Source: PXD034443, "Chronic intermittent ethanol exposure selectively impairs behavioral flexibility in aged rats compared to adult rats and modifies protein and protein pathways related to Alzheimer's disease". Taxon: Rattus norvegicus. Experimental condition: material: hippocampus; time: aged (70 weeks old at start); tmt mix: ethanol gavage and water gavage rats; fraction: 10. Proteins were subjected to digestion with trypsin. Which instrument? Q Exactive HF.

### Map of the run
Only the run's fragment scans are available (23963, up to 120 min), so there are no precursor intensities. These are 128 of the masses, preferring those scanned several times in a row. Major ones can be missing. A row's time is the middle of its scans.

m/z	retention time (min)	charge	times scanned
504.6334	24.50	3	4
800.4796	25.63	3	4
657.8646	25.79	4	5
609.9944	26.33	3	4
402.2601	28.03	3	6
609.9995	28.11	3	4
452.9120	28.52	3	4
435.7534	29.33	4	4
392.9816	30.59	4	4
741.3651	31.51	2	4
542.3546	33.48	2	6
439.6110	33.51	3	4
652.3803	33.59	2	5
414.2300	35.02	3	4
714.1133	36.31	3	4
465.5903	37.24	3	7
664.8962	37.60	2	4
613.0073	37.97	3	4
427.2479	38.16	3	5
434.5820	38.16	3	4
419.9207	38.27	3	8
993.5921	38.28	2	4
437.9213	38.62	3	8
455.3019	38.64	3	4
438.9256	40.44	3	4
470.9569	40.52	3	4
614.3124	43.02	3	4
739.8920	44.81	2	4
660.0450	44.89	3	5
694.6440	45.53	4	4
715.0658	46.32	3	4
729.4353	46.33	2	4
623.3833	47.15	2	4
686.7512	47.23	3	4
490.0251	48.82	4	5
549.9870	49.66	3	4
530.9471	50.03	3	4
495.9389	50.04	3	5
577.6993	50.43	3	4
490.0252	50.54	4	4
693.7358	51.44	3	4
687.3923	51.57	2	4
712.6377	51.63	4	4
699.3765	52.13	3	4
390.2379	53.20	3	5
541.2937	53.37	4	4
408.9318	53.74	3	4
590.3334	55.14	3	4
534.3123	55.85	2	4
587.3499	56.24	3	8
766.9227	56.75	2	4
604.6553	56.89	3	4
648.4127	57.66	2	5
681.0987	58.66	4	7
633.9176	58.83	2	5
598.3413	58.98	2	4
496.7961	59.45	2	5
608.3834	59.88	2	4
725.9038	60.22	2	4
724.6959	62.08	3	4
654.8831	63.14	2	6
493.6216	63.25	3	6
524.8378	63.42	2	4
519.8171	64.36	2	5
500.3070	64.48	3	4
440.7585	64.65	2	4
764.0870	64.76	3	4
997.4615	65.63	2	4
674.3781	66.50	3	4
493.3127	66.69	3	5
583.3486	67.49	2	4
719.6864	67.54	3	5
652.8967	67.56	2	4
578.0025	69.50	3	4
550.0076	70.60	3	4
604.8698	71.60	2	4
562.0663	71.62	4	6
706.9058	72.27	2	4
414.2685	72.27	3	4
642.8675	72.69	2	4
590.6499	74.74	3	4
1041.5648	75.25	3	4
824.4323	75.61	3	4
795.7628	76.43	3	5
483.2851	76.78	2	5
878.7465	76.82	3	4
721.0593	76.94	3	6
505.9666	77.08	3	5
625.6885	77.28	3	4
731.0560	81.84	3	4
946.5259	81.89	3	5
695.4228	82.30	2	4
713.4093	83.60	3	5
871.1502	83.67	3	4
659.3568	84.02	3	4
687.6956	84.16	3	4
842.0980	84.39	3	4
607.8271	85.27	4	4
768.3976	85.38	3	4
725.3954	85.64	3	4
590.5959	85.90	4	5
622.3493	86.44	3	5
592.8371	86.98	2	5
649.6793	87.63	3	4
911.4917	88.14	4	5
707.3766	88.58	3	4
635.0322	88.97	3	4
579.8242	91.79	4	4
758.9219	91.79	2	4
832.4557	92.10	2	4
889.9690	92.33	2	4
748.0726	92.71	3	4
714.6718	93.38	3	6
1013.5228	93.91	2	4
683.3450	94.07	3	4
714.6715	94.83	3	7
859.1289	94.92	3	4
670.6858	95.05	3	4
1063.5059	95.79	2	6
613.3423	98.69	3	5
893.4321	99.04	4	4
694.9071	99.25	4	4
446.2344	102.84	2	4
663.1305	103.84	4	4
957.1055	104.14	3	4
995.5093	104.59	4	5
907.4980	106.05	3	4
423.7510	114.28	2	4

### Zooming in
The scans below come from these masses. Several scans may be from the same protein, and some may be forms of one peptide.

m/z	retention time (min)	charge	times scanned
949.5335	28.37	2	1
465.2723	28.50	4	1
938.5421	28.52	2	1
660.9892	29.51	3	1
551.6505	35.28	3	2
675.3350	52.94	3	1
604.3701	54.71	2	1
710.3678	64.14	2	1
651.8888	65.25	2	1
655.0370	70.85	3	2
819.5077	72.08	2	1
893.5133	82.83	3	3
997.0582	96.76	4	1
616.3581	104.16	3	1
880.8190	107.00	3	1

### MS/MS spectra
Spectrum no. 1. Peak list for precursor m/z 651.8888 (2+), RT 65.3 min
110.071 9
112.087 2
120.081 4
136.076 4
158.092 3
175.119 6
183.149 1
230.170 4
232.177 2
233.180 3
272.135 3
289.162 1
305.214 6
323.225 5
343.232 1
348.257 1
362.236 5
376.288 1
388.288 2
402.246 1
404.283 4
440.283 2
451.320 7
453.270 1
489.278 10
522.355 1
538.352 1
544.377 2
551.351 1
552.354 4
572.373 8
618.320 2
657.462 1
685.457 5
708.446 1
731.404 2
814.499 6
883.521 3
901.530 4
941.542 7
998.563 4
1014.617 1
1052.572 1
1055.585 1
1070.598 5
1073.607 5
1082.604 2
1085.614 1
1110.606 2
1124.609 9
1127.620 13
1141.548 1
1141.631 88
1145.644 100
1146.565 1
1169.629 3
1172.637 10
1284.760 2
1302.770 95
Putative peptide: [TMTpro]-GPLLESLGGR
Probability: 90%
Marked peaks:
110.071 9 n/a
112.087 2 imm R-NH3
120.081 4 n/a
136.076 4 n/a
158.092 3 y1-NH3
175.119 6 y1
183.149 1 n/a
230.170 4 n/a
232.177 2 n/a
233.180 3 n/a
272.135 3 y3-NH3
289.162 1 y3
305.214 6 tag ion
323.225 5 n/a
343.232 1 n/a
348.257 1 n/a
362.236 5 b1
376.288 1 n/a
388.288 2 n/a
402.246 1 y4
404.283 4 n/a
440.283 2 n/a
451.320 7 n/a
453.270 1 n/a
489.278 10 y5
522.355 1 n/a
538.352 1 n/a
544.377 2 a3
551.351 1 n/a
552.354 4 n/a
572.373 8 b3
618.320 2 y6
657.462 1 a4
685.457 5 b4
708.446 1 n/a
731.404 2 y7
814.499 6 b5
883.521 3 b6-H2O
901.530 4 b6
941.542 7 y9
998.563 4 n/a
1014.617 1 b7
1052.572 1 n/a
1055.585 1 n/a
1070.598 5 n/a
1073.607 5 n/a
1082.604 2 n/a
1085.614 1 n/a
1110.606 2 n/a
1124.609 9 n/a
1127.620 13 n/a
1141.548 1 n/a
1141.631 88 n/a
1145.644 100 n/a
1146.565 1 n/a
1169.629 3 n/a
1172.637 10 n/a
1284.760 2 n/a
1302.770 95 p

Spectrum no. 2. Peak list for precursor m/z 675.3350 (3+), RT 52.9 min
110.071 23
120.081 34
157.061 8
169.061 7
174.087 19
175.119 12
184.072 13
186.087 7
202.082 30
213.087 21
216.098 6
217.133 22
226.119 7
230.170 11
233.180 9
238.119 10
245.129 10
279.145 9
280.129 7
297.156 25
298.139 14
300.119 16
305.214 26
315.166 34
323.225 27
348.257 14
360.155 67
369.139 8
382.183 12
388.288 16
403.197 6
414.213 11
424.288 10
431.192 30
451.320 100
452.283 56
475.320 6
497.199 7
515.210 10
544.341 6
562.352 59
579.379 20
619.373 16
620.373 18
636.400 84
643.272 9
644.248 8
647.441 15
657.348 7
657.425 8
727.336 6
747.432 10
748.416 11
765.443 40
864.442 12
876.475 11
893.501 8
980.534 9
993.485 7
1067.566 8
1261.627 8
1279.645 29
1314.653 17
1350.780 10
Putative peptide: NSLPFDAPDSSQEGQK[TMTpro]
Probability: 99%
Marked peaks:
110.071 23 n/a
120.081 34 imm F
157.061 8 n/a
169.061 7 n/a
174.087 19 a2
175.119 12 n/a
184.072 13 b2-H2O
186.087 7 int. GQ
202.082 30 b2
213.087 21 int. PD
216.098 6 int. SQ
217.133 22 int. PF-CO
226.119 7 n/a
230.170 11 n/a
233.180 9 n/a
238.119 10 n/a
245.129 10 int. PF
279.145 9 n/a
280.129 7 n/a
297.156 25 b3-H2O
298.139 14 b3-NH3
300.119 16 int. PDS
305.214 26 tag ion
315.166 34 b3
323.225 27 n/a
348.257 14 n/a
360.155 67 int. PFD
369.139 8 n/a
382.183 12 n/a
388.288 16 n/a
403.197 6 n/a
414.213 11 n/a
424.288 10 n/a
431.192 30 int. PFDA
451.320 100 y1
452.283 56 n/a
475.320 6 n/a
497.199 7 n/a
515.210 10 int. PDSSQ
544.341 6 n/a
562.352 59 y2-NH3
579.379 20 y2
619.373 16 y3-NH3
620.373 18 n/a
636.400 84 y3
643.272 9 int. PFDAPD
644.248 8 int. PDSSQE
647.441 15 n/a
657.348 7 n/a
657.425 8 n/a
727.336 6 b7-H2O
747.432 10 y4-H2O
748.416 11 y4-NH3
765.443 40 y4
864.442 12 n/a
876.475 11 y5-NH3
893.501 8 y5
980.534 9 y6
993.485 7 n/a
1067.566 8 y7
1261.627 8 y9-H2O
1279.645 29 y9
1314.653 17 n/a
1350.780 10 n/a

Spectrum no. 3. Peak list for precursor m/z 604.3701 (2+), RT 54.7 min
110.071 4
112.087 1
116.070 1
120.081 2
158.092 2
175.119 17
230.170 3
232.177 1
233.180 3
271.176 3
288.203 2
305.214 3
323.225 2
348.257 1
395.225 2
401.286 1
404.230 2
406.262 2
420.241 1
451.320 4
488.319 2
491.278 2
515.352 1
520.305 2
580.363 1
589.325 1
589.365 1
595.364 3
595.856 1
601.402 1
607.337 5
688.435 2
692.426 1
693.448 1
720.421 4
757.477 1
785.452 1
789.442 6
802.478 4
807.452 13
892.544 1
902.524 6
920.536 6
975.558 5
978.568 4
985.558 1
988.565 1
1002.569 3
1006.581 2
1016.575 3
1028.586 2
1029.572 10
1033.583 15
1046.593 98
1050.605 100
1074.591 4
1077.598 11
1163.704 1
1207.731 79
Putative peptide: [TMTpro]-TNSLSLIR
Probability: 99%
Marked peaks:
110.071 4 n/a
112.087 1 imm R-NH3
116.070 1 n/a
120.081 2 n/a
158.092 2 y1-NH3
175.119 17 y1
230.170 3 n/a
232.177 1 n/a
233.180 3 n/a
271.176 3 y2-NH3
288.203 2 y2
305.214 3 tag ion
323.225 2 n/a
348.257 1 n/a
395.225 2 n/a
401.286 1 y3
404.230 2 n/a
406.262 2 b1
420.241 1 n/a
451.320 4 n/a
488.319 2 y4
491.278 2 n/a
515.352 1 n/a
520.305 2 b2
580.363 1 n/a
589.325 1 b3-H2O
589.365 1 n/a
595.364 3 p-H2O++
595.856 1 p-NH3++
601.402 1 y5
607.337 5 b3
688.435 2 y6
692.426 1 a4
693.448 1 n/a
720.421 4 b4
757.477 1 n/a
785.452 1 y7-NH3
789.442 6 b5-H2O
802.478 4 y7
807.452 13 b5
892.544 1 a6
902.524 6 b6-H2O
920.536 6 b6
975.558 5 n/a
978.568 4 n/a
985.558 1 n/a
988.565 1 n/a
1002.569 3 n/a
1006.581 2 n/a
1016.575 3 n/a
1028.586 2 n/a
1029.572 10 n/a
1033.583 15 n/a
1046.593 98 n/a
1050.605 100 n/a
1074.591 4 n/a
1077.598 11 n/a
1163.704 1 n/a
1207.731 79 p

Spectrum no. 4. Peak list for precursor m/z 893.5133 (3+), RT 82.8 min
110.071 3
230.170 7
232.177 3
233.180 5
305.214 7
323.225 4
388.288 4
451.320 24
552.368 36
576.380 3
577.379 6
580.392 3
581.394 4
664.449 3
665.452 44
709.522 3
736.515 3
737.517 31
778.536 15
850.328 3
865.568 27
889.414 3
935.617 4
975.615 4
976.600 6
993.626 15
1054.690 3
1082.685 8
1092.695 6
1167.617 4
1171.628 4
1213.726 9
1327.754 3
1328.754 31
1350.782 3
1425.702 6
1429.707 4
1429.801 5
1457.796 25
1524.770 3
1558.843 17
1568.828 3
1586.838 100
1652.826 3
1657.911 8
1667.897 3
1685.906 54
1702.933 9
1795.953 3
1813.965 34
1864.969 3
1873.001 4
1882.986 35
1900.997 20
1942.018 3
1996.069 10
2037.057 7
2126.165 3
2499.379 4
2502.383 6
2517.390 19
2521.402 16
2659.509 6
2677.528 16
Putative peptide: [TMTpro]-K[TMTpro]PTFMDEEVQSILTK[TMTpro]
Probability: 99%
Marked peaks:
110.071 3 n/a
230.170 7 n/a
232.177 3 n/a
233.180 5 n/a
305.214 7 tag ion
323.225 4 n/a
388.288 4 n/a
451.320 24 y1
552.368 36 y2
576.380 3 n/a
577.379 6 n/a
580.392 3 n/a
581.394 4 n/a
664.449 3 n/a
665.452 44 y3
709.522 3 a1
736.515 3 n/a
737.517 31 b1
778.536 15 y4
850.328 3 n/a
865.568 27 y5
889.414 3 n/a
935.617 4 b3
975.615 4 y6-H2O
976.600 6 y6-NH3
993.626 15 y6
1054.690 3 a4
1082.685 8 b4
1092.695 6 y7
1167.617 4 n/a
1171.628 4 n/a
1213.726 9 b5
1327.754 3 n/a
1328.754 31 b6
1350.782 3 y9
1425.702 6 n/a
1429.707 4 n/a
1429.801 5 a7
1457.796 25 b7
1524.770 3 n/a
1558.843 17 a8
1568.828 3 b8-H2O
1586.838 100 b8
1652.826 3 n/a
1657.911 8 a9
1667.897 3 b9-H2O
1685.906 54 b9
1702.933 9 n/a
1795.953 3 b10-H2O
1813.965 34 b10
1864.969 3 n/a
1873.001 4 a11
1882.986 35 b11-H2O
1900.997 20 b11
1942.018 3 y14
1996.069 10 b12-H2O
2037.057 7 n/a
2126.165 3 n/a
2499.379 4 n/a
2502.383 6 n/a
2517.390 19 n/a
2521.402 16 n/a
2659.509 6 n/a
2677.528 16 n/a

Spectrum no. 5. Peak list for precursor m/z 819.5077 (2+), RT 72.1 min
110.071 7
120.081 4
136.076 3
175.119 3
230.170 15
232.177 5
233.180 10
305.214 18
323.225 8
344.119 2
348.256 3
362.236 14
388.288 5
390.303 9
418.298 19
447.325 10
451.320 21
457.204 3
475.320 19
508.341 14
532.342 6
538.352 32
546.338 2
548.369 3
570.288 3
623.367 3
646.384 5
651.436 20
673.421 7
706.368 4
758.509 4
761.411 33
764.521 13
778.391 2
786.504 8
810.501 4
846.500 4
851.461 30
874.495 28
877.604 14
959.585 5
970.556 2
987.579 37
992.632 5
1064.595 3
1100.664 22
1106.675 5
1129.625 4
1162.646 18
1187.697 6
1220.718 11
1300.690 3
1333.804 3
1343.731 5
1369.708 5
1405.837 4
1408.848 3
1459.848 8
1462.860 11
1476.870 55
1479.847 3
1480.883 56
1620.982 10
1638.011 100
Putative peptide: [TMTpro]-INNDLLISK[TMTpro]
Probability: 99%
Marked peaks:
110.071 7 n/a
120.081 4 n/a
136.076 3 n/a
175.119 3 n/a
230.170 15 n/a
232.177 5 n/a
233.180 10 n/a
305.214 18 tag ion
323.225 8 n/a
344.119 2 int. NND
348.256 3 n/a
362.236 14 n/a
388.288 5 n/a
390.303 9 a1
418.298 19 b1
447.325 10 n/a
451.320 21 y1
457.204 3 int. NNDL
475.320 19 n/a
508.341 14 n/a
532.342 6 b2
538.352 32 y2
546.338 2 n/a
548.369 3 n/a
570.288 3 n/a
623.367 3 n/a
646.384 5 b3
651.436 20 y3
673.421 7 n/a
706.368 4 n/a
758.509 4 n/a
761.411 33 b4
764.521 13 y4
778.391 2 n/a
786.504 8 n/a
810.501 4 p-H2O++
846.500 4 a5
851.461 30 n/a
874.495 28 b5
877.604 14 y5
959.585 5 a6
970.556 2 b6-NH3
987.579 37 b6
992.632 5 y6
1064.595 3 n/a
1100.664 22 b7
1106.675 5 y7
1129.625 4 n/a
1162.646 18 n/a
1187.697 6 b8
1220.718 11 y8
1300.690 3 n/a
1333.804 3 n/a
1343.731 5 n/a
1369.708 5 n/a
1405.837 4 n/a
1408.848 3 n/a
1459.848 8 n/a
1462.860 11 n/a
1476.870 55 n/a
1479.847 3 n/a
1480.883 56 n/a
1620.982 10 n/a
1638.011 100 p

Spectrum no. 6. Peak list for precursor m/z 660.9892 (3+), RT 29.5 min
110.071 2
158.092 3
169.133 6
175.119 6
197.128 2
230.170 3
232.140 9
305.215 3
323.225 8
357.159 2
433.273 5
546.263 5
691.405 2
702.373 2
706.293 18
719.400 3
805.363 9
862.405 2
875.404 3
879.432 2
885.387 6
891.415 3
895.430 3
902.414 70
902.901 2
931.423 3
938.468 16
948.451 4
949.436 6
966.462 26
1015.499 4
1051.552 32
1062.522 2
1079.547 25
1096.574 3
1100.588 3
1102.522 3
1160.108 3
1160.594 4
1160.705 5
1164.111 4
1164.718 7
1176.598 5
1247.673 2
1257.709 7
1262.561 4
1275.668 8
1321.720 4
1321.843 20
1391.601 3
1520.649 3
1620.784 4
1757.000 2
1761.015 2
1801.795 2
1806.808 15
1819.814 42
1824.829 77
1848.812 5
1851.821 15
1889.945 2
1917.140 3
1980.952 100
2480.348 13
Putative peptide: [TMTpro]-REEC[Carbamidomethyl]SIPVC[Carbamidomethyl]GQEGR
Probability: 99%
Marked peaks:
110.071 2 n/a
158.092 3 y1-NH3
169.133 6 n/a
175.119 6 y1
197.128 2 n/a
230.170 3 n/a
232.140 9 y2
305.215 3 tag ion
323.225 8 n/a
357.159 2 int. PVC[Carbamidomethyl]
433.273 5 n/a
546.263 5 y5
691.405 2 a3
702.373 2 b3-NH3
706.293 18 y6
719.400 3 b3
805.363 9 y7
862.405 2 b4-NH3
875.404 3 n/a
879.432 2 b4
885.387 6 y8-NH3
891.415 3 n/a
895.430 3 n/a
902.414 70 y8
902.901 2 n/a
931.423 3 n/a
938.468 16 a5
948.451 4 b5-H2O
949.436 6 b5-NH3
966.462 26 b5
1015.499 4 y9
1051.552 32 a6
1062.522 2 b6-NH3
1079.547 25 b6
1096.574 3 n/a
1100.588 3 n/a
1102.522 3 y10
1160.108 3 n/a
1160.594 4 n/a
1160.705 5 n/a
1164.111 4 n/a
1164.718 7 n/a
1176.598 5 b7
1247.673 2 a8
1257.709 7 n/a
1262.561 4 y11
1275.668 8 b8
1321.720 4 n/a
1321.843 20 n/a
1391.601 3 y12
1520.649 3 y13
1620.784 4 b11
1757.000 2 n/a
1761.015 2 n/a
1801.795 2 n/a
1806.808 15 n/a
1819.814 42 n/a
1824.829 77 n/a
1848.812 5 n/a
1851.821 15 n/a
1889.945 2 n/a
1917.140 3 n/a
1980.952 100 p
2480.348 13 n/a

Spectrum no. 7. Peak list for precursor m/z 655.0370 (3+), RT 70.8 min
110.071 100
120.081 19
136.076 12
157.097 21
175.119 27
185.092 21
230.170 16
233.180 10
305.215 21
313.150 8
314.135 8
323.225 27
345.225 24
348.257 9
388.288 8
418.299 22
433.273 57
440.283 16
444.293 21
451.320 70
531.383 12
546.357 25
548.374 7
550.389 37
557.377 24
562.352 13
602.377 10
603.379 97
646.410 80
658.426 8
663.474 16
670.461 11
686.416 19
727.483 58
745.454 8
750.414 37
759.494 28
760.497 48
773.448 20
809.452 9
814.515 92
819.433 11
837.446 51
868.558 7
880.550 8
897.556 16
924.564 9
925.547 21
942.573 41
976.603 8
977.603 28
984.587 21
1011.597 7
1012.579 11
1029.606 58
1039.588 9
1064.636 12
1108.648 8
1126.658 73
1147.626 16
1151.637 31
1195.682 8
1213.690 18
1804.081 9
Putative peptide: [TMTpro]-QLGM[Oxidation]SPSQSGLLVGIR
Probability: 99%
Marked peaks:
110.071 100 n/a
120.081 19 n/a
136.076 12 n/a
157.097 21 int. VG
175.119 27 y1
185.092 21 int. SP
230.170 16 n/a
233.180 10 n/a
305.215 21 tag ion
313.150 8 int. PSQ
314.135 8 n/a
323.225 27 n/a
345.225 24 y3
348.257 9 n/a
388.288 8 n/a
418.299 22 n/a
433.273 57 b1
440.283 16 n/a
444.293 21 y4
451.320 70 n/a
531.383 12 n/a
546.357 25 b2
548.374 7 n/a
550.389 37 n/a
557.377 24 y5
562.352 13 n/a
602.377 10 n/a
603.379 97 b3
646.410 80 n/a
658.426 8 n/a
663.474 16 n/a
670.461 11 y6
686.416 19 b4-CH4SO
727.483 58 y7
745.454 8 n/a
750.414 37 b4
759.494 28 n/a
760.497 48 n/a
773.448 20 b5-CH4SO
809.452 9 a5
814.515 92 y8
819.433 11 b5-H2O
837.446 51 b5
868.558 7 n/a
880.550 8 n/a
897.556 16 n/a
924.564 9 y9-H2O
925.547 21 y9-NH3
942.573 41 y9
976.603 8 n/a
977.603 28 n/a
984.587 21 n/a
1011.597 7 y10-H2O
1012.579 11 y10-NH3
1029.606 58 y10
1039.588 9 n/a
1064.636 12 n/a
1108.648 8 y11-H2O
1126.658 73 y11
1147.626 16 n/a
1151.637 31 n/a
1195.682 8 y12-H2O
1213.690 18 y12
1804.081 9 n/a

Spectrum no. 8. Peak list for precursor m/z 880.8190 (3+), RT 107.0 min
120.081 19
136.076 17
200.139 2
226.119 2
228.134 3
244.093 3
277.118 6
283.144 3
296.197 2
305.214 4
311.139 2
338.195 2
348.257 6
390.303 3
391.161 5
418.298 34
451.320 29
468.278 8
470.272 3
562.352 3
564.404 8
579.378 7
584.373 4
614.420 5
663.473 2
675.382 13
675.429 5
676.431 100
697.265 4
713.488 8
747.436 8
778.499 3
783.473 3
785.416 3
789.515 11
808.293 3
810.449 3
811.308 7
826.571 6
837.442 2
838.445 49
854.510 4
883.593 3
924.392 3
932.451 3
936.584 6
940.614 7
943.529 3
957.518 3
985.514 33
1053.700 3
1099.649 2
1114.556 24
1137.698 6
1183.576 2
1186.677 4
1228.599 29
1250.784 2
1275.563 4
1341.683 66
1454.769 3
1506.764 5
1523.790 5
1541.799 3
Putative peptide: [TMTpro]-LPC[Carbamidomethyl]YFENLLSYFLPQK[TMTpro]
Probability: 99%
Marked peaks:
120.081 19 imm F
136.076 17 imm Y
200.139 2 int. NL-CO
226.119 2 int. PQ
228.134 3 int. NL
244.093 3 int. EN
277.118 6 int. FE
283.144 3 int. YF-CO
296.197 2 n/a
305.214 4 tag ion
311.139 2 int. YF
338.195 2 n/a
348.257 6 n/a
390.303 3 a1
391.161 5 int. FEN
418.298 34 b1
451.320 29 y1
468.278 8 n/a
470.272 3 n/a
562.352 3 y2-NH3
564.404 8 n/a
579.378 7 y2
584.373 4 n/a
614.420 5 n/a
663.473 2 n/a
675.382 13 b3
675.429 5 n/a
676.431 100 y3
697.265 4 int. PC[Carbamidomethyl]YFE
713.488 8 n/a
747.436 8 n/a
778.499 3 n/a
783.473 3 n/a
785.416 3 n/a
789.515 11 y4
808.293 3 n/a
810.449 3 a4
811.308 7 int. PC[Carbamidomethyl]YFEN
826.571 6 n/a
837.442 2 n/a
838.445 49 b4
854.510 4 n/a
883.593 3 n/a
924.392 3 n/a
932.451 3 n/a
936.584 6 y5
940.614 7 n/a
943.529 3 n/a
957.518 3 a5
985.514 33 b5
1053.700 3 n/a
1099.649 2 y6
1114.556 24 b6
1137.698 6 n/a
1183.576 2 n/a
1186.677 4 y7
1228.599 29 b7
1250.784 2 n/a
1275.563 4 n/a
1341.683 66 b8
1454.769 3 b9
1506.764 5 n/a
1523.790 5 b10-H2O
1541.799 3 b10

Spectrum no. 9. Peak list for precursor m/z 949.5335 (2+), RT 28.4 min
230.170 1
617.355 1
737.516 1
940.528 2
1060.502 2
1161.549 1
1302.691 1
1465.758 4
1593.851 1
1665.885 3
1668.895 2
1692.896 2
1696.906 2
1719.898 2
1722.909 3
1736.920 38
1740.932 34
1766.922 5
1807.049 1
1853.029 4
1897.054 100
Putative peptide: [TMTpro]-K[TMTpro]TPC[Carbamidomethyl]GEGSK[TMTpro] plus a sodium ion in place of a proton (+21.982 Da), site not determined
Probability: 40%
Marked peaks:
230.170 1 n/a
617.355 1 n/a
737.516 1 b1
940.528 2 p-H2O++
1060.502 2 y7
1161.549 1 y8
1302.691 1 n/a
1465.758 4 n/a
1593.851 1 n/a
1665.885 3 n/a
1668.895 2 n/a
1692.896 2 n/a
1696.906 2 n/a
1719.898 2 n/a
1722.909 3 n/a
1736.920 38 n/a
1740.932 34 n/a
1766.922 5 n/a
1807.049 1 n/a
1853.029 4 n/a
1897.054 100 n/a

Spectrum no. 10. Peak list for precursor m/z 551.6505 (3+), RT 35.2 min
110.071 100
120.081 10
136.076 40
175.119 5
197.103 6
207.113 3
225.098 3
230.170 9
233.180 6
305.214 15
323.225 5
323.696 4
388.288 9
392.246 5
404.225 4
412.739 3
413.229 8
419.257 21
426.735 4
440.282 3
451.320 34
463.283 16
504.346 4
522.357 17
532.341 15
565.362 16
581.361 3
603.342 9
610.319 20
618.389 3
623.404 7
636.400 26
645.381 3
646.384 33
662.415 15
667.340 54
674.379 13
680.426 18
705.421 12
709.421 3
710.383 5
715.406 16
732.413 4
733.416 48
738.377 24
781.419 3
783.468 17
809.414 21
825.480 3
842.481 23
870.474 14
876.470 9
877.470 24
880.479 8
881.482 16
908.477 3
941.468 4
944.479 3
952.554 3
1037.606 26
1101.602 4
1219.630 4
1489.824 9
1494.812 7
Putative peptide: [TMTpro]-NINSHFANK[TMTpro]
Probability: 99%
Marked peaks:
110.071 100 imm H
120.081 10 imm F
136.076 40 n/a
175.119 5 n/a
197.103 6 int. SH-CO
207.113 3 n/a
225.098 3 int. SH
230.170 9 n/a
233.180 6 n/a
305.214 15 tag ion
323.225 5 n/a
323.696 4 n/a
388.288 9 n/a
392.246 5 n/a
404.225 4 n/a
412.739 3 n/a
413.229 8 n/a
419.257 21 b1
426.735 4 b5-H2O++
440.282 3 n/a
451.320 34 y1
463.283 16 n/a
504.346 4 a2
522.357 17 n/a
532.341 15 b2
565.362 16 y2
581.361 3 n/a
603.342 9 n/a
610.319 20 n/a
618.389 3 a3
623.404 7 n/a
636.400 26 y3
645.381 3 n/a
646.384 33 b3
662.415 15 n/a
667.340 54 n/a
674.379 13 n/a
680.426 18 n/a
705.421 12 a4
709.421 3 n/a
710.383 5 n/a
715.406 16 b4-H2O
732.413 4 n/a
733.416 48 b4
738.377 24 n/a
781.419 3 n/a
783.468 17 y4
809.414 21 n/a
825.480 3 n/a
842.481 23 a5
870.474 14 b5
876.470 9 n/a
877.470 24 n/a
880.479 8 n/a
881.482 16 n/a
908.477 3 n/a
941.468 4 n/a
944.479 3 n/a
952.554 3 n/a
1037.606 26 n/a
1101.602 4 n/a
1219.630 4 n/a
1489.824 9 n/a
1494.812 7 n/a

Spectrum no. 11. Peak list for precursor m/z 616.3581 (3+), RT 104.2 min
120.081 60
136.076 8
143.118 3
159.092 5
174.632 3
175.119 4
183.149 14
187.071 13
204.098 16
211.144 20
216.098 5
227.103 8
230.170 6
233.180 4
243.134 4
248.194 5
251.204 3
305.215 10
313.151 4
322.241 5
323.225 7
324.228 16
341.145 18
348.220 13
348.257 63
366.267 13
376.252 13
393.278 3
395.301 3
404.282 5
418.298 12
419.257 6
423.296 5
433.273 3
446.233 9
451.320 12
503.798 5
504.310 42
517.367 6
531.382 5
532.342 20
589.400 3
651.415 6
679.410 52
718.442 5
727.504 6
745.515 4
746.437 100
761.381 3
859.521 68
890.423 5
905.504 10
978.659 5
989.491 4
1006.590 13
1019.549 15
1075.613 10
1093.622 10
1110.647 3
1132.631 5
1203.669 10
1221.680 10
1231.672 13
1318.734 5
Putative peptide: [TMTpro]-AQLELFSQPLLVAN
Probability: 99%
Marked peaks:
120.081 60 imm F
136.076 8 n/a
143.118 3 n/a
159.092 5 n/a
174.632 3 n/a
175.119 4 n/a
183.149 14 int. PL-CO
187.071 13 y2-NH3
204.098 16 y2
211.144 20 int. PL
216.098 5 int. SQ
227.103 8 n/a
230.170 6 n/a
233.180 4 n/a
243.134 4 int. LE
248.194 5 n/a
251.204 3 n/a
305.215 10 tag ion
313.151 4 int. SQP
322.241 5 n/a
323.225 7 n/a
324.228 16 int. PLL
341.145 18 n/a
348.220 13 n/a
348.257 63 a1
366.267 13 n/a
376.252 13 b1
393.278 3 n/a
395.301 3 n/a
404.282 5 n/a
418.298 12 n/a
419.257 6 n/a
423.296 5 int. PLLV
433.273 3 n/a
446.233 9 n/a
451.320 12 n/a
503.798 5 n/a
504.310 42 b2
517.367 6 n/a
531.382 5 n/a
532.342 20 n/a
589.400 3 a3
651.415 6 n/a
679.410 52 n/a
718.442 5 a4
727.504 6 n/a
745.515 4 n/a
746.437 100 b4
761.381 3 n/a
859.521 68 b5
890.423 5 n/a
905.504 10 n/a
978.659 5 n/a
989.491 4 n/a
1006.590 13 b6
1019.549 15 n/a
1075.613 10 b7-H2O
1093.622 10 b7
1110.647 3 n/a
1132.631 5 n/a
1203.669 10 b8-H2O
1221.680 10 b8
1231.672 13 n/a
1318.734 5 b9

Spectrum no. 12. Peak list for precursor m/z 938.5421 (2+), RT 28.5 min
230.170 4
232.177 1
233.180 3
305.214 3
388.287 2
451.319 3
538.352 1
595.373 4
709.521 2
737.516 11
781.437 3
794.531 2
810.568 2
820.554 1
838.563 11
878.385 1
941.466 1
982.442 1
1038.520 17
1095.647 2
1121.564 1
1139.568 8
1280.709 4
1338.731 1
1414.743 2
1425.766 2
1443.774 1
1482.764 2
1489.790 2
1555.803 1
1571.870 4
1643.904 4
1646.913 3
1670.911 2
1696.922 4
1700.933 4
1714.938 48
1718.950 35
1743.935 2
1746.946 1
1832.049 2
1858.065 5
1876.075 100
Putative peptide: [TMTpro]-K[TMTpro]TPC[Carbamidomethyl]GEGSK[TMTpro]
Probability: 99%
Marked peaks:
230.170 4 n/a
232.177 1 n/a
233.180 3 n/a
305.214 3 tag ion
388.287 2 n/a
451.319 3 y1
538.352 1 y2
595.373 4 y3
709.521 2 a1
737.516 11 b1
781.437 3 y5
794.531 2 n/a
810.568 2 a2
820.554 1 b2-H2O
838.563 11 b2
878.385 1 n/a
941.466 1 y6
982.442 1 n/a
1038.520 17 y7
1095.647 2 b4
1121.564 1 y8-H2O
1139.568 8 y8
1280.709 4 n/a
1338.731 1 b7
1414.743 2 n/a
1425.766 2 b8
1443.774 1 n/a
1482.764 2 n/a
1489.790 2 n/a
1555.803 1 n/a
1571.870 4 n/a
1643.904 4 n/a
1646.913 3 n/a
1670.911 2 n/a
1696.922 4 n/a
1700.933 4 n/a
1714.938 48 n/a
1718.950 35 n/a
1743.935 2 n/a
1746.946 1 n/a
1832.049 2 n/a
1858.065 5 n/a
1876.075 100 p

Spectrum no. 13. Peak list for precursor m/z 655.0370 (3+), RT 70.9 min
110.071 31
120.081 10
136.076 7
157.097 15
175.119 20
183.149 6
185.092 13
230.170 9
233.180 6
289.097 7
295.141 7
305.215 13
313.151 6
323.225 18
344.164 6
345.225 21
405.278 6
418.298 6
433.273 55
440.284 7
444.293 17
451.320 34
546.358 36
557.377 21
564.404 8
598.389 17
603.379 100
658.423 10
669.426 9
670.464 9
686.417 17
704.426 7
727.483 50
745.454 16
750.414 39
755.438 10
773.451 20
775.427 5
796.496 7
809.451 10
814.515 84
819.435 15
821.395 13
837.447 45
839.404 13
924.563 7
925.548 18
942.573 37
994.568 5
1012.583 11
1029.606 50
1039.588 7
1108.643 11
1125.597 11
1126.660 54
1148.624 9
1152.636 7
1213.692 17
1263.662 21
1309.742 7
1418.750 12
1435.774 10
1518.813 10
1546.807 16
Same precursor as scan 7 and at about the same time. Recurring here: that scan's y5, y6, y7, y8, y9, y10, y11 and y12.
Putative peptide: [TMTpro]-QLGM[Oxidation]SPSQSGLLVGIR
Probability: 99%
Marked peaks:
110.071 31 n/a
120.081 10 n/a
136.076 7 n/a
157.097 15 int. VG
175.119 20 y1
183.149 6 n/a
185.092 13 int. SP
230.170 9 n/a
233.180 6 n/a
289.097 7 n/a
295.141 7 int. PSQ-H2O
305.215 13 tag ion
313.151 6 int. PSQ
323.225 18 n/a
344.164 6 n/a
345.225 21 y3
405.278 6 a1
418.298 6 n/a
433.273 55 b1
440.284 7 n/a
444.293 17 y4
451.320 34 n/a
546.358 36 b2
557.377 21 y5
564.404 8 n/a
598.389 17 n/a
603.379 100 b3
658.423 10 n/a
669.426 9 n/a
670.464 9 y6
686.417 17 b4-CH4SO
704.426 7 n/a
727.483 50 y7
745.454 16 n/a
750.414 39 b4
755.438 10 n/a
773.451 20 b5-CH4SO
775.427 5 n/a
796.496 7 n/a
809.451 10 a5
814.515 84 y8
819.435 15 b5-H2O
821.395 13 n/a
837.447 45 b5
839.404 13 n/a
924.563 7 y9-H2O
925.548 18 y9-NH3
942.573 37 y9
994.568 5 n/a
1012.583 11 y10-NH3
1029.606 50 y10
1039.588 7 n/a
1108.643 11 y11-H2O
1125.597 11 n/a
1126.660 54 y11
1148.624 9 n/a
1152.636 7 n/a
1213.692 17 y12
1263.662 21 n/a
1309.742 7 n/a
1418.750 12 n/a
1435.774 10 n/a
1518.813 10 n/a
1546.807 16 n/a

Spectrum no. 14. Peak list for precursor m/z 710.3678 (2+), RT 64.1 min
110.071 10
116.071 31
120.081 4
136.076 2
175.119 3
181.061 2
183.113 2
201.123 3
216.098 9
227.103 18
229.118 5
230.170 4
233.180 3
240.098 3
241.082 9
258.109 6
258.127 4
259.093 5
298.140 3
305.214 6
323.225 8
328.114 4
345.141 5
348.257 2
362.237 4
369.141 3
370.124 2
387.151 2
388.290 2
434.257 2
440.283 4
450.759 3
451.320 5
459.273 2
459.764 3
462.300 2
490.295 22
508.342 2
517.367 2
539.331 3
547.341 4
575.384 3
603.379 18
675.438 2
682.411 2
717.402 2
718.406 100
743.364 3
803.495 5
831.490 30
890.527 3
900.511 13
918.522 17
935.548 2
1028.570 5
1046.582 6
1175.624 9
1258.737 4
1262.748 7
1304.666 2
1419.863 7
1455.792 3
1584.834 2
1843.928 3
Putative peptide: [TMTpro]-GQLDLSQEEP
Probability: 99%
Marked peaks:
110.071 10 n/a
116.071 31 y1
120.081 4 n/a
136.076 2 n/a
175.119 3 n/a
181.061 2 n/a
183.113 2 int. LS-H2O
201.123 3 int. LS
216.098 9 int. SQ
227.103 18 y2-H2O
229.118 5 int. LD
230.170 4 n/a
233.180 3 n/a
240.098 3 int. QE-H2O
241.082 9 int. EE-H2O
258.109 6 int. QE
258.127 4 n/a
259.093 5 int. EE
298.140 3 n/a
305.214 6 tag ion
323.225 8 n/a
328.114 4 n/a
345.141 5 int. SQE
348.257 2 n/a
362.237 4 b1
369.141 3 int. QEE-H2O
370.124 2 n/a
387.151 2 int. QEE
388.290 2 n/a
434.257 2 n/a
440.283 4 n/a
450.759 3 n/a
451.320 5 n/a
459.273 2 n/a
459.764 3 n/a
462.300 2 a2
490.295 22 b2
508.342 2 n/a
517.367 2 n/a
539.331 3 n/a
547.341 4 n/a
575.384 3 a3
603.379 18 b3
675.438 2 n/a
682.411 2 n/a
717.402 2 n/a
718.406 100 b4
743.364 3 n/a
803.495 5 a5
831.490 30 b5
890.527 3 a6
900.511 13 b6-H2O
918.522 17 b6
935.548 2 n/a
1028.570 5 b7-H2O
1046.582 6 b7
1175.624 9 b8
1258.737 4 n/a
1262.748 7 n/a
1304.666 2 b9
1419.863 7 n/a
1455.792 3 n/a
1584.834 2 n/a
1843.928 3 n/a

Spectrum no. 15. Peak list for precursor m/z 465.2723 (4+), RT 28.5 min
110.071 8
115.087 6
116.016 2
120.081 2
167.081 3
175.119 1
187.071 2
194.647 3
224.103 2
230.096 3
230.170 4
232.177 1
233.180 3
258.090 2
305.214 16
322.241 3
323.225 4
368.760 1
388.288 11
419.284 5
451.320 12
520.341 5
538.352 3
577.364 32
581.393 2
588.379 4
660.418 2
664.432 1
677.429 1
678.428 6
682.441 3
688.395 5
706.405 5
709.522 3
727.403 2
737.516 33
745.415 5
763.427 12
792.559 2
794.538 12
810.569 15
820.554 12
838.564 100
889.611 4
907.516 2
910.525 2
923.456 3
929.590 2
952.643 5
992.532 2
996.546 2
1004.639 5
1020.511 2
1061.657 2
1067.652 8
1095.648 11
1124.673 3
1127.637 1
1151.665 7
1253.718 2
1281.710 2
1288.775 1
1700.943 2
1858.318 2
Relative to scan 12, this peptide measures about 18.01 Da lighter. The peaks in common include that scan's b1, b2, b4 and y1. Shifted by that mass: scan 12's y2 to 520.341, y3 to 577.364, y5 to 763.427, y6 to 923.456, y7 to 1020.511.
Putative peptide: [TMTpro]-K[TMTpro]TPC[Carbamidomethyl]GEGS[Dehydrated]K[TMTpro]
Probability: 85%
Marked peaks:
110.071 8 n/a
115.087 6 n/a
116.016 2 n/a
120.081 2 n/a
167.081 3 n/a
175.119 1 n/a
187.071 2 int. GE
194.647 3 n/a
224.103 2 n/a
230.096 3 int. PC[Carbamidomethyl]-CO
230.170 4 n/a
232.177 1 n/a
233.180 3 n/a
258.090 2 int. PC[Carbamidomethyl]
305.214 16 tag ion
322.241 3 n/a
323.225 4 n/a
368.760 1 n/a
388.288 11 n/a
419.284 5 n/a
451.320 12 y1
520.341 5 y2
538.352 3 n/a
577.364 32 y3
581.393 2 n/a
588.379 4 n/a
660.418 2 n/a
664.432 1 n/a
677.429 1 n/a
678.428 6 n/a
682.441 3 n/a
688.395 5 y4-H2O
706.405 5 y4
709.522 3 a1
727.403 2 n/a
737.516 33 b1
745.415 5 y5-H2O
763.427 12 y5
792.559 2 n/a
794.538 12 n/a
810.569 15 a2
820.554 12 b2-H2O
838.564 100 b2
889.611 4 n/a
907.516 2 n/a
910.525 2 n/a
923.456 3 y6
929.590 2 n/a
952.643 5 n/a
992.532 2 n/a
996.546 2 n/a
1004.639 5 n/a
1020.511 2 y7
1061.657 2 n/a
1067.652 8 a4
1095.648 11 b4
1124.673 3 n/a
1127.637 1 n/a
1151.665 7 n/a
1253.718 2 a6
1281.710 2 b6
1288.775 1 n/a
1700.943 2 n/a
1858.318 2 n/a

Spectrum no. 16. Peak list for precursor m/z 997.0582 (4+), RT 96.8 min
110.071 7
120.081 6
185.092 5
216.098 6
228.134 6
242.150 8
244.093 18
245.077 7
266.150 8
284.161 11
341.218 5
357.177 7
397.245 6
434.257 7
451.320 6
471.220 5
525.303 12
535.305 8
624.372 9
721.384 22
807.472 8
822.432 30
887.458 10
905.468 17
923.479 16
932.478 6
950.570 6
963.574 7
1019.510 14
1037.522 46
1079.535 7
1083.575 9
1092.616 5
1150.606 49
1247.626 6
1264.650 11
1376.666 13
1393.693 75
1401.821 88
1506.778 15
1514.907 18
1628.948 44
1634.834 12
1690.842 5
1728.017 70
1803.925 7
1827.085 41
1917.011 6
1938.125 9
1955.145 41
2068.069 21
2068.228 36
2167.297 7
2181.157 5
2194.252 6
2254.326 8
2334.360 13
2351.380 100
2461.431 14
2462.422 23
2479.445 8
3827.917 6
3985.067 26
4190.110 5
Putative peptide: [TMTpro]-ETWTTNINEIQPSVLQVVNLPIVERPVC[Carbamidomethyl]K[TMTpro]
Probability: 99%
Marked peaks:
110.071 7 n/a
120.081 6 n/a
185.092 5 int. PS
216.098 6 int. TN
228.134 6 int. NI
242.150 8 int. IQ
244.093 18 int. NE
245.077 7 n/a
266.150 8 int. PSV-H2O
284.161 11 int. PSV
341.218 5 int. VLQ
357.177 7 int. INE
397.245 6 int. PSVL
434.257 7 b1
451.320 6 y1
471.220 5 int. NINE
525.303 12 int. PSVLQ
535.305 8 b2
624.372 9 int. PSVLQV
721.384 22 b3
807.472 8 y4
822.432 30 b4
887.458 10 n/a
905.468 17 b5-H2O
923.479 16 b5
932.478 6 n/a
950.570 6 n/a
963.574 7 y5
1019.510 14 b6-H2O
1037.522 46 b6
1079.535 7 n/a
1083.575 9 n/a
1092.616 5 y6
1150.606 49 b7
1247.626 6 b8-NH3
1264.650 11 b8
1376.666 13 b9-NH3
1393.693 75 b9
1401.821 88 y9
1506.778 15 b10
1514.907 18 y10
1628.948 44 y11
1634.834 12 b11
1690.842 5 n/a
1728.017 70 y12
1803.925 7 n/a
1827.085 41 y13
1917.011 6 n/a
1938.125 9 y14-NH3
1955.145 41 y14
2068.069 21 n/a
2068.228 36 y15
2167.297 7 y16
2181.157 5 n/a
2194.252 6 n/a
2254.326 8 y17
2334.360 13 y18-NH3
2351.380 100 y18
2461.431 14 y19-H2O
2462.422 23 y19-NH3
2479.445 8 y19
3827.917 6 n/a
3985.067 26 n/a
4190.110 5 n/a

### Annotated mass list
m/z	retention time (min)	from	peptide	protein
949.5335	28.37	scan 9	[TMTpro]-K[TMTpro]TPC[Carbamidomethyl]GEGSK[TMTpro] + a sodium ion in place of a proton (+21.982 Da) (site open) (only a guess)	Rps20, if the peptide is right
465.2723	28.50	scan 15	[TMTpro]-K[TMTpro]TPC[Carbamidomethyl]GEGS[Dehydrated]K[TMTpro]	Rps20
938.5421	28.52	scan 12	[TMTpro]-K[TMTpro]TPC[Carbamidomethyl]GEGSK[TMTpro]	Rps20
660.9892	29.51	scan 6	[TMTpro]-REEC[Carbamidomethyl]SIPVC[Carbamidomethyl]GQEGR	F2
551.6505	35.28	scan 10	[TMTpro]-NINSHFANK[TMTpro]	Zw10
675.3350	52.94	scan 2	NSLPFDAPDSSQEGQK[TMTpro]	Hycc2
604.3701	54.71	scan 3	[TMTpro]-TNSLSLIR	Hycc2
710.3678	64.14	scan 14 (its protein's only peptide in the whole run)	[TMTpro]-GQLDLSQEEP	Spg21 (rests on one peptide)
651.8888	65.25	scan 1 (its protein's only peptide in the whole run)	[TMTpro]-GPLLESLGGR	Speg (rests on one peptide)
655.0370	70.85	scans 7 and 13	[TMTpro]-QLGM[Oxidation]SPSQSGLLVGIR	Mfsd6
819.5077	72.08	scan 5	[TMTpro]-INNDLLISK[TMTpro]	Mfsd6
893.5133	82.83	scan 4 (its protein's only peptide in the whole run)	[TMTpro]-K[TMTpro]PTFMDEEVQSILTK[TMTpro]	Mrps22 (rests on one peptide)
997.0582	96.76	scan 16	[TMTpro]-ETWTTNINEIQPSVLQVVNLPIVERPVC[Carbamidomethyl]K[TMTpro]	F2
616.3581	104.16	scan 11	[TMTpro]-AQLELFSQPLLVAN	Hycc2
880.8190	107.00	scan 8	[TMTpro]-LPC[Carbamidomethyl]YFENLLSYFLPQK[TMTpro]	NmrA-like family domain-containing protein 1 (A6K4R6)

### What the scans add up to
- Scans 2, 3 and 11: 3 peptides of Hyccin PI4KA lipid kinase complex subunit 2 (Hycc2, A0ABK0LQQ4). These scans cover residues 267-280, 284-299 and 526-533 of its 616 residues.
- Scans 5, 7 and 13: 2 peptides of Major facilitator superfamily domain-containing protein 6 (Mfsd6, A6INV8). These scans cover residues 65-73 and 96-111 of its 794 residues.
- Scans 6 and 16: 2 peptides of Prothrombin (F2, P18292). These scans cover residues 179-192 and 505-533 of its 617 residues.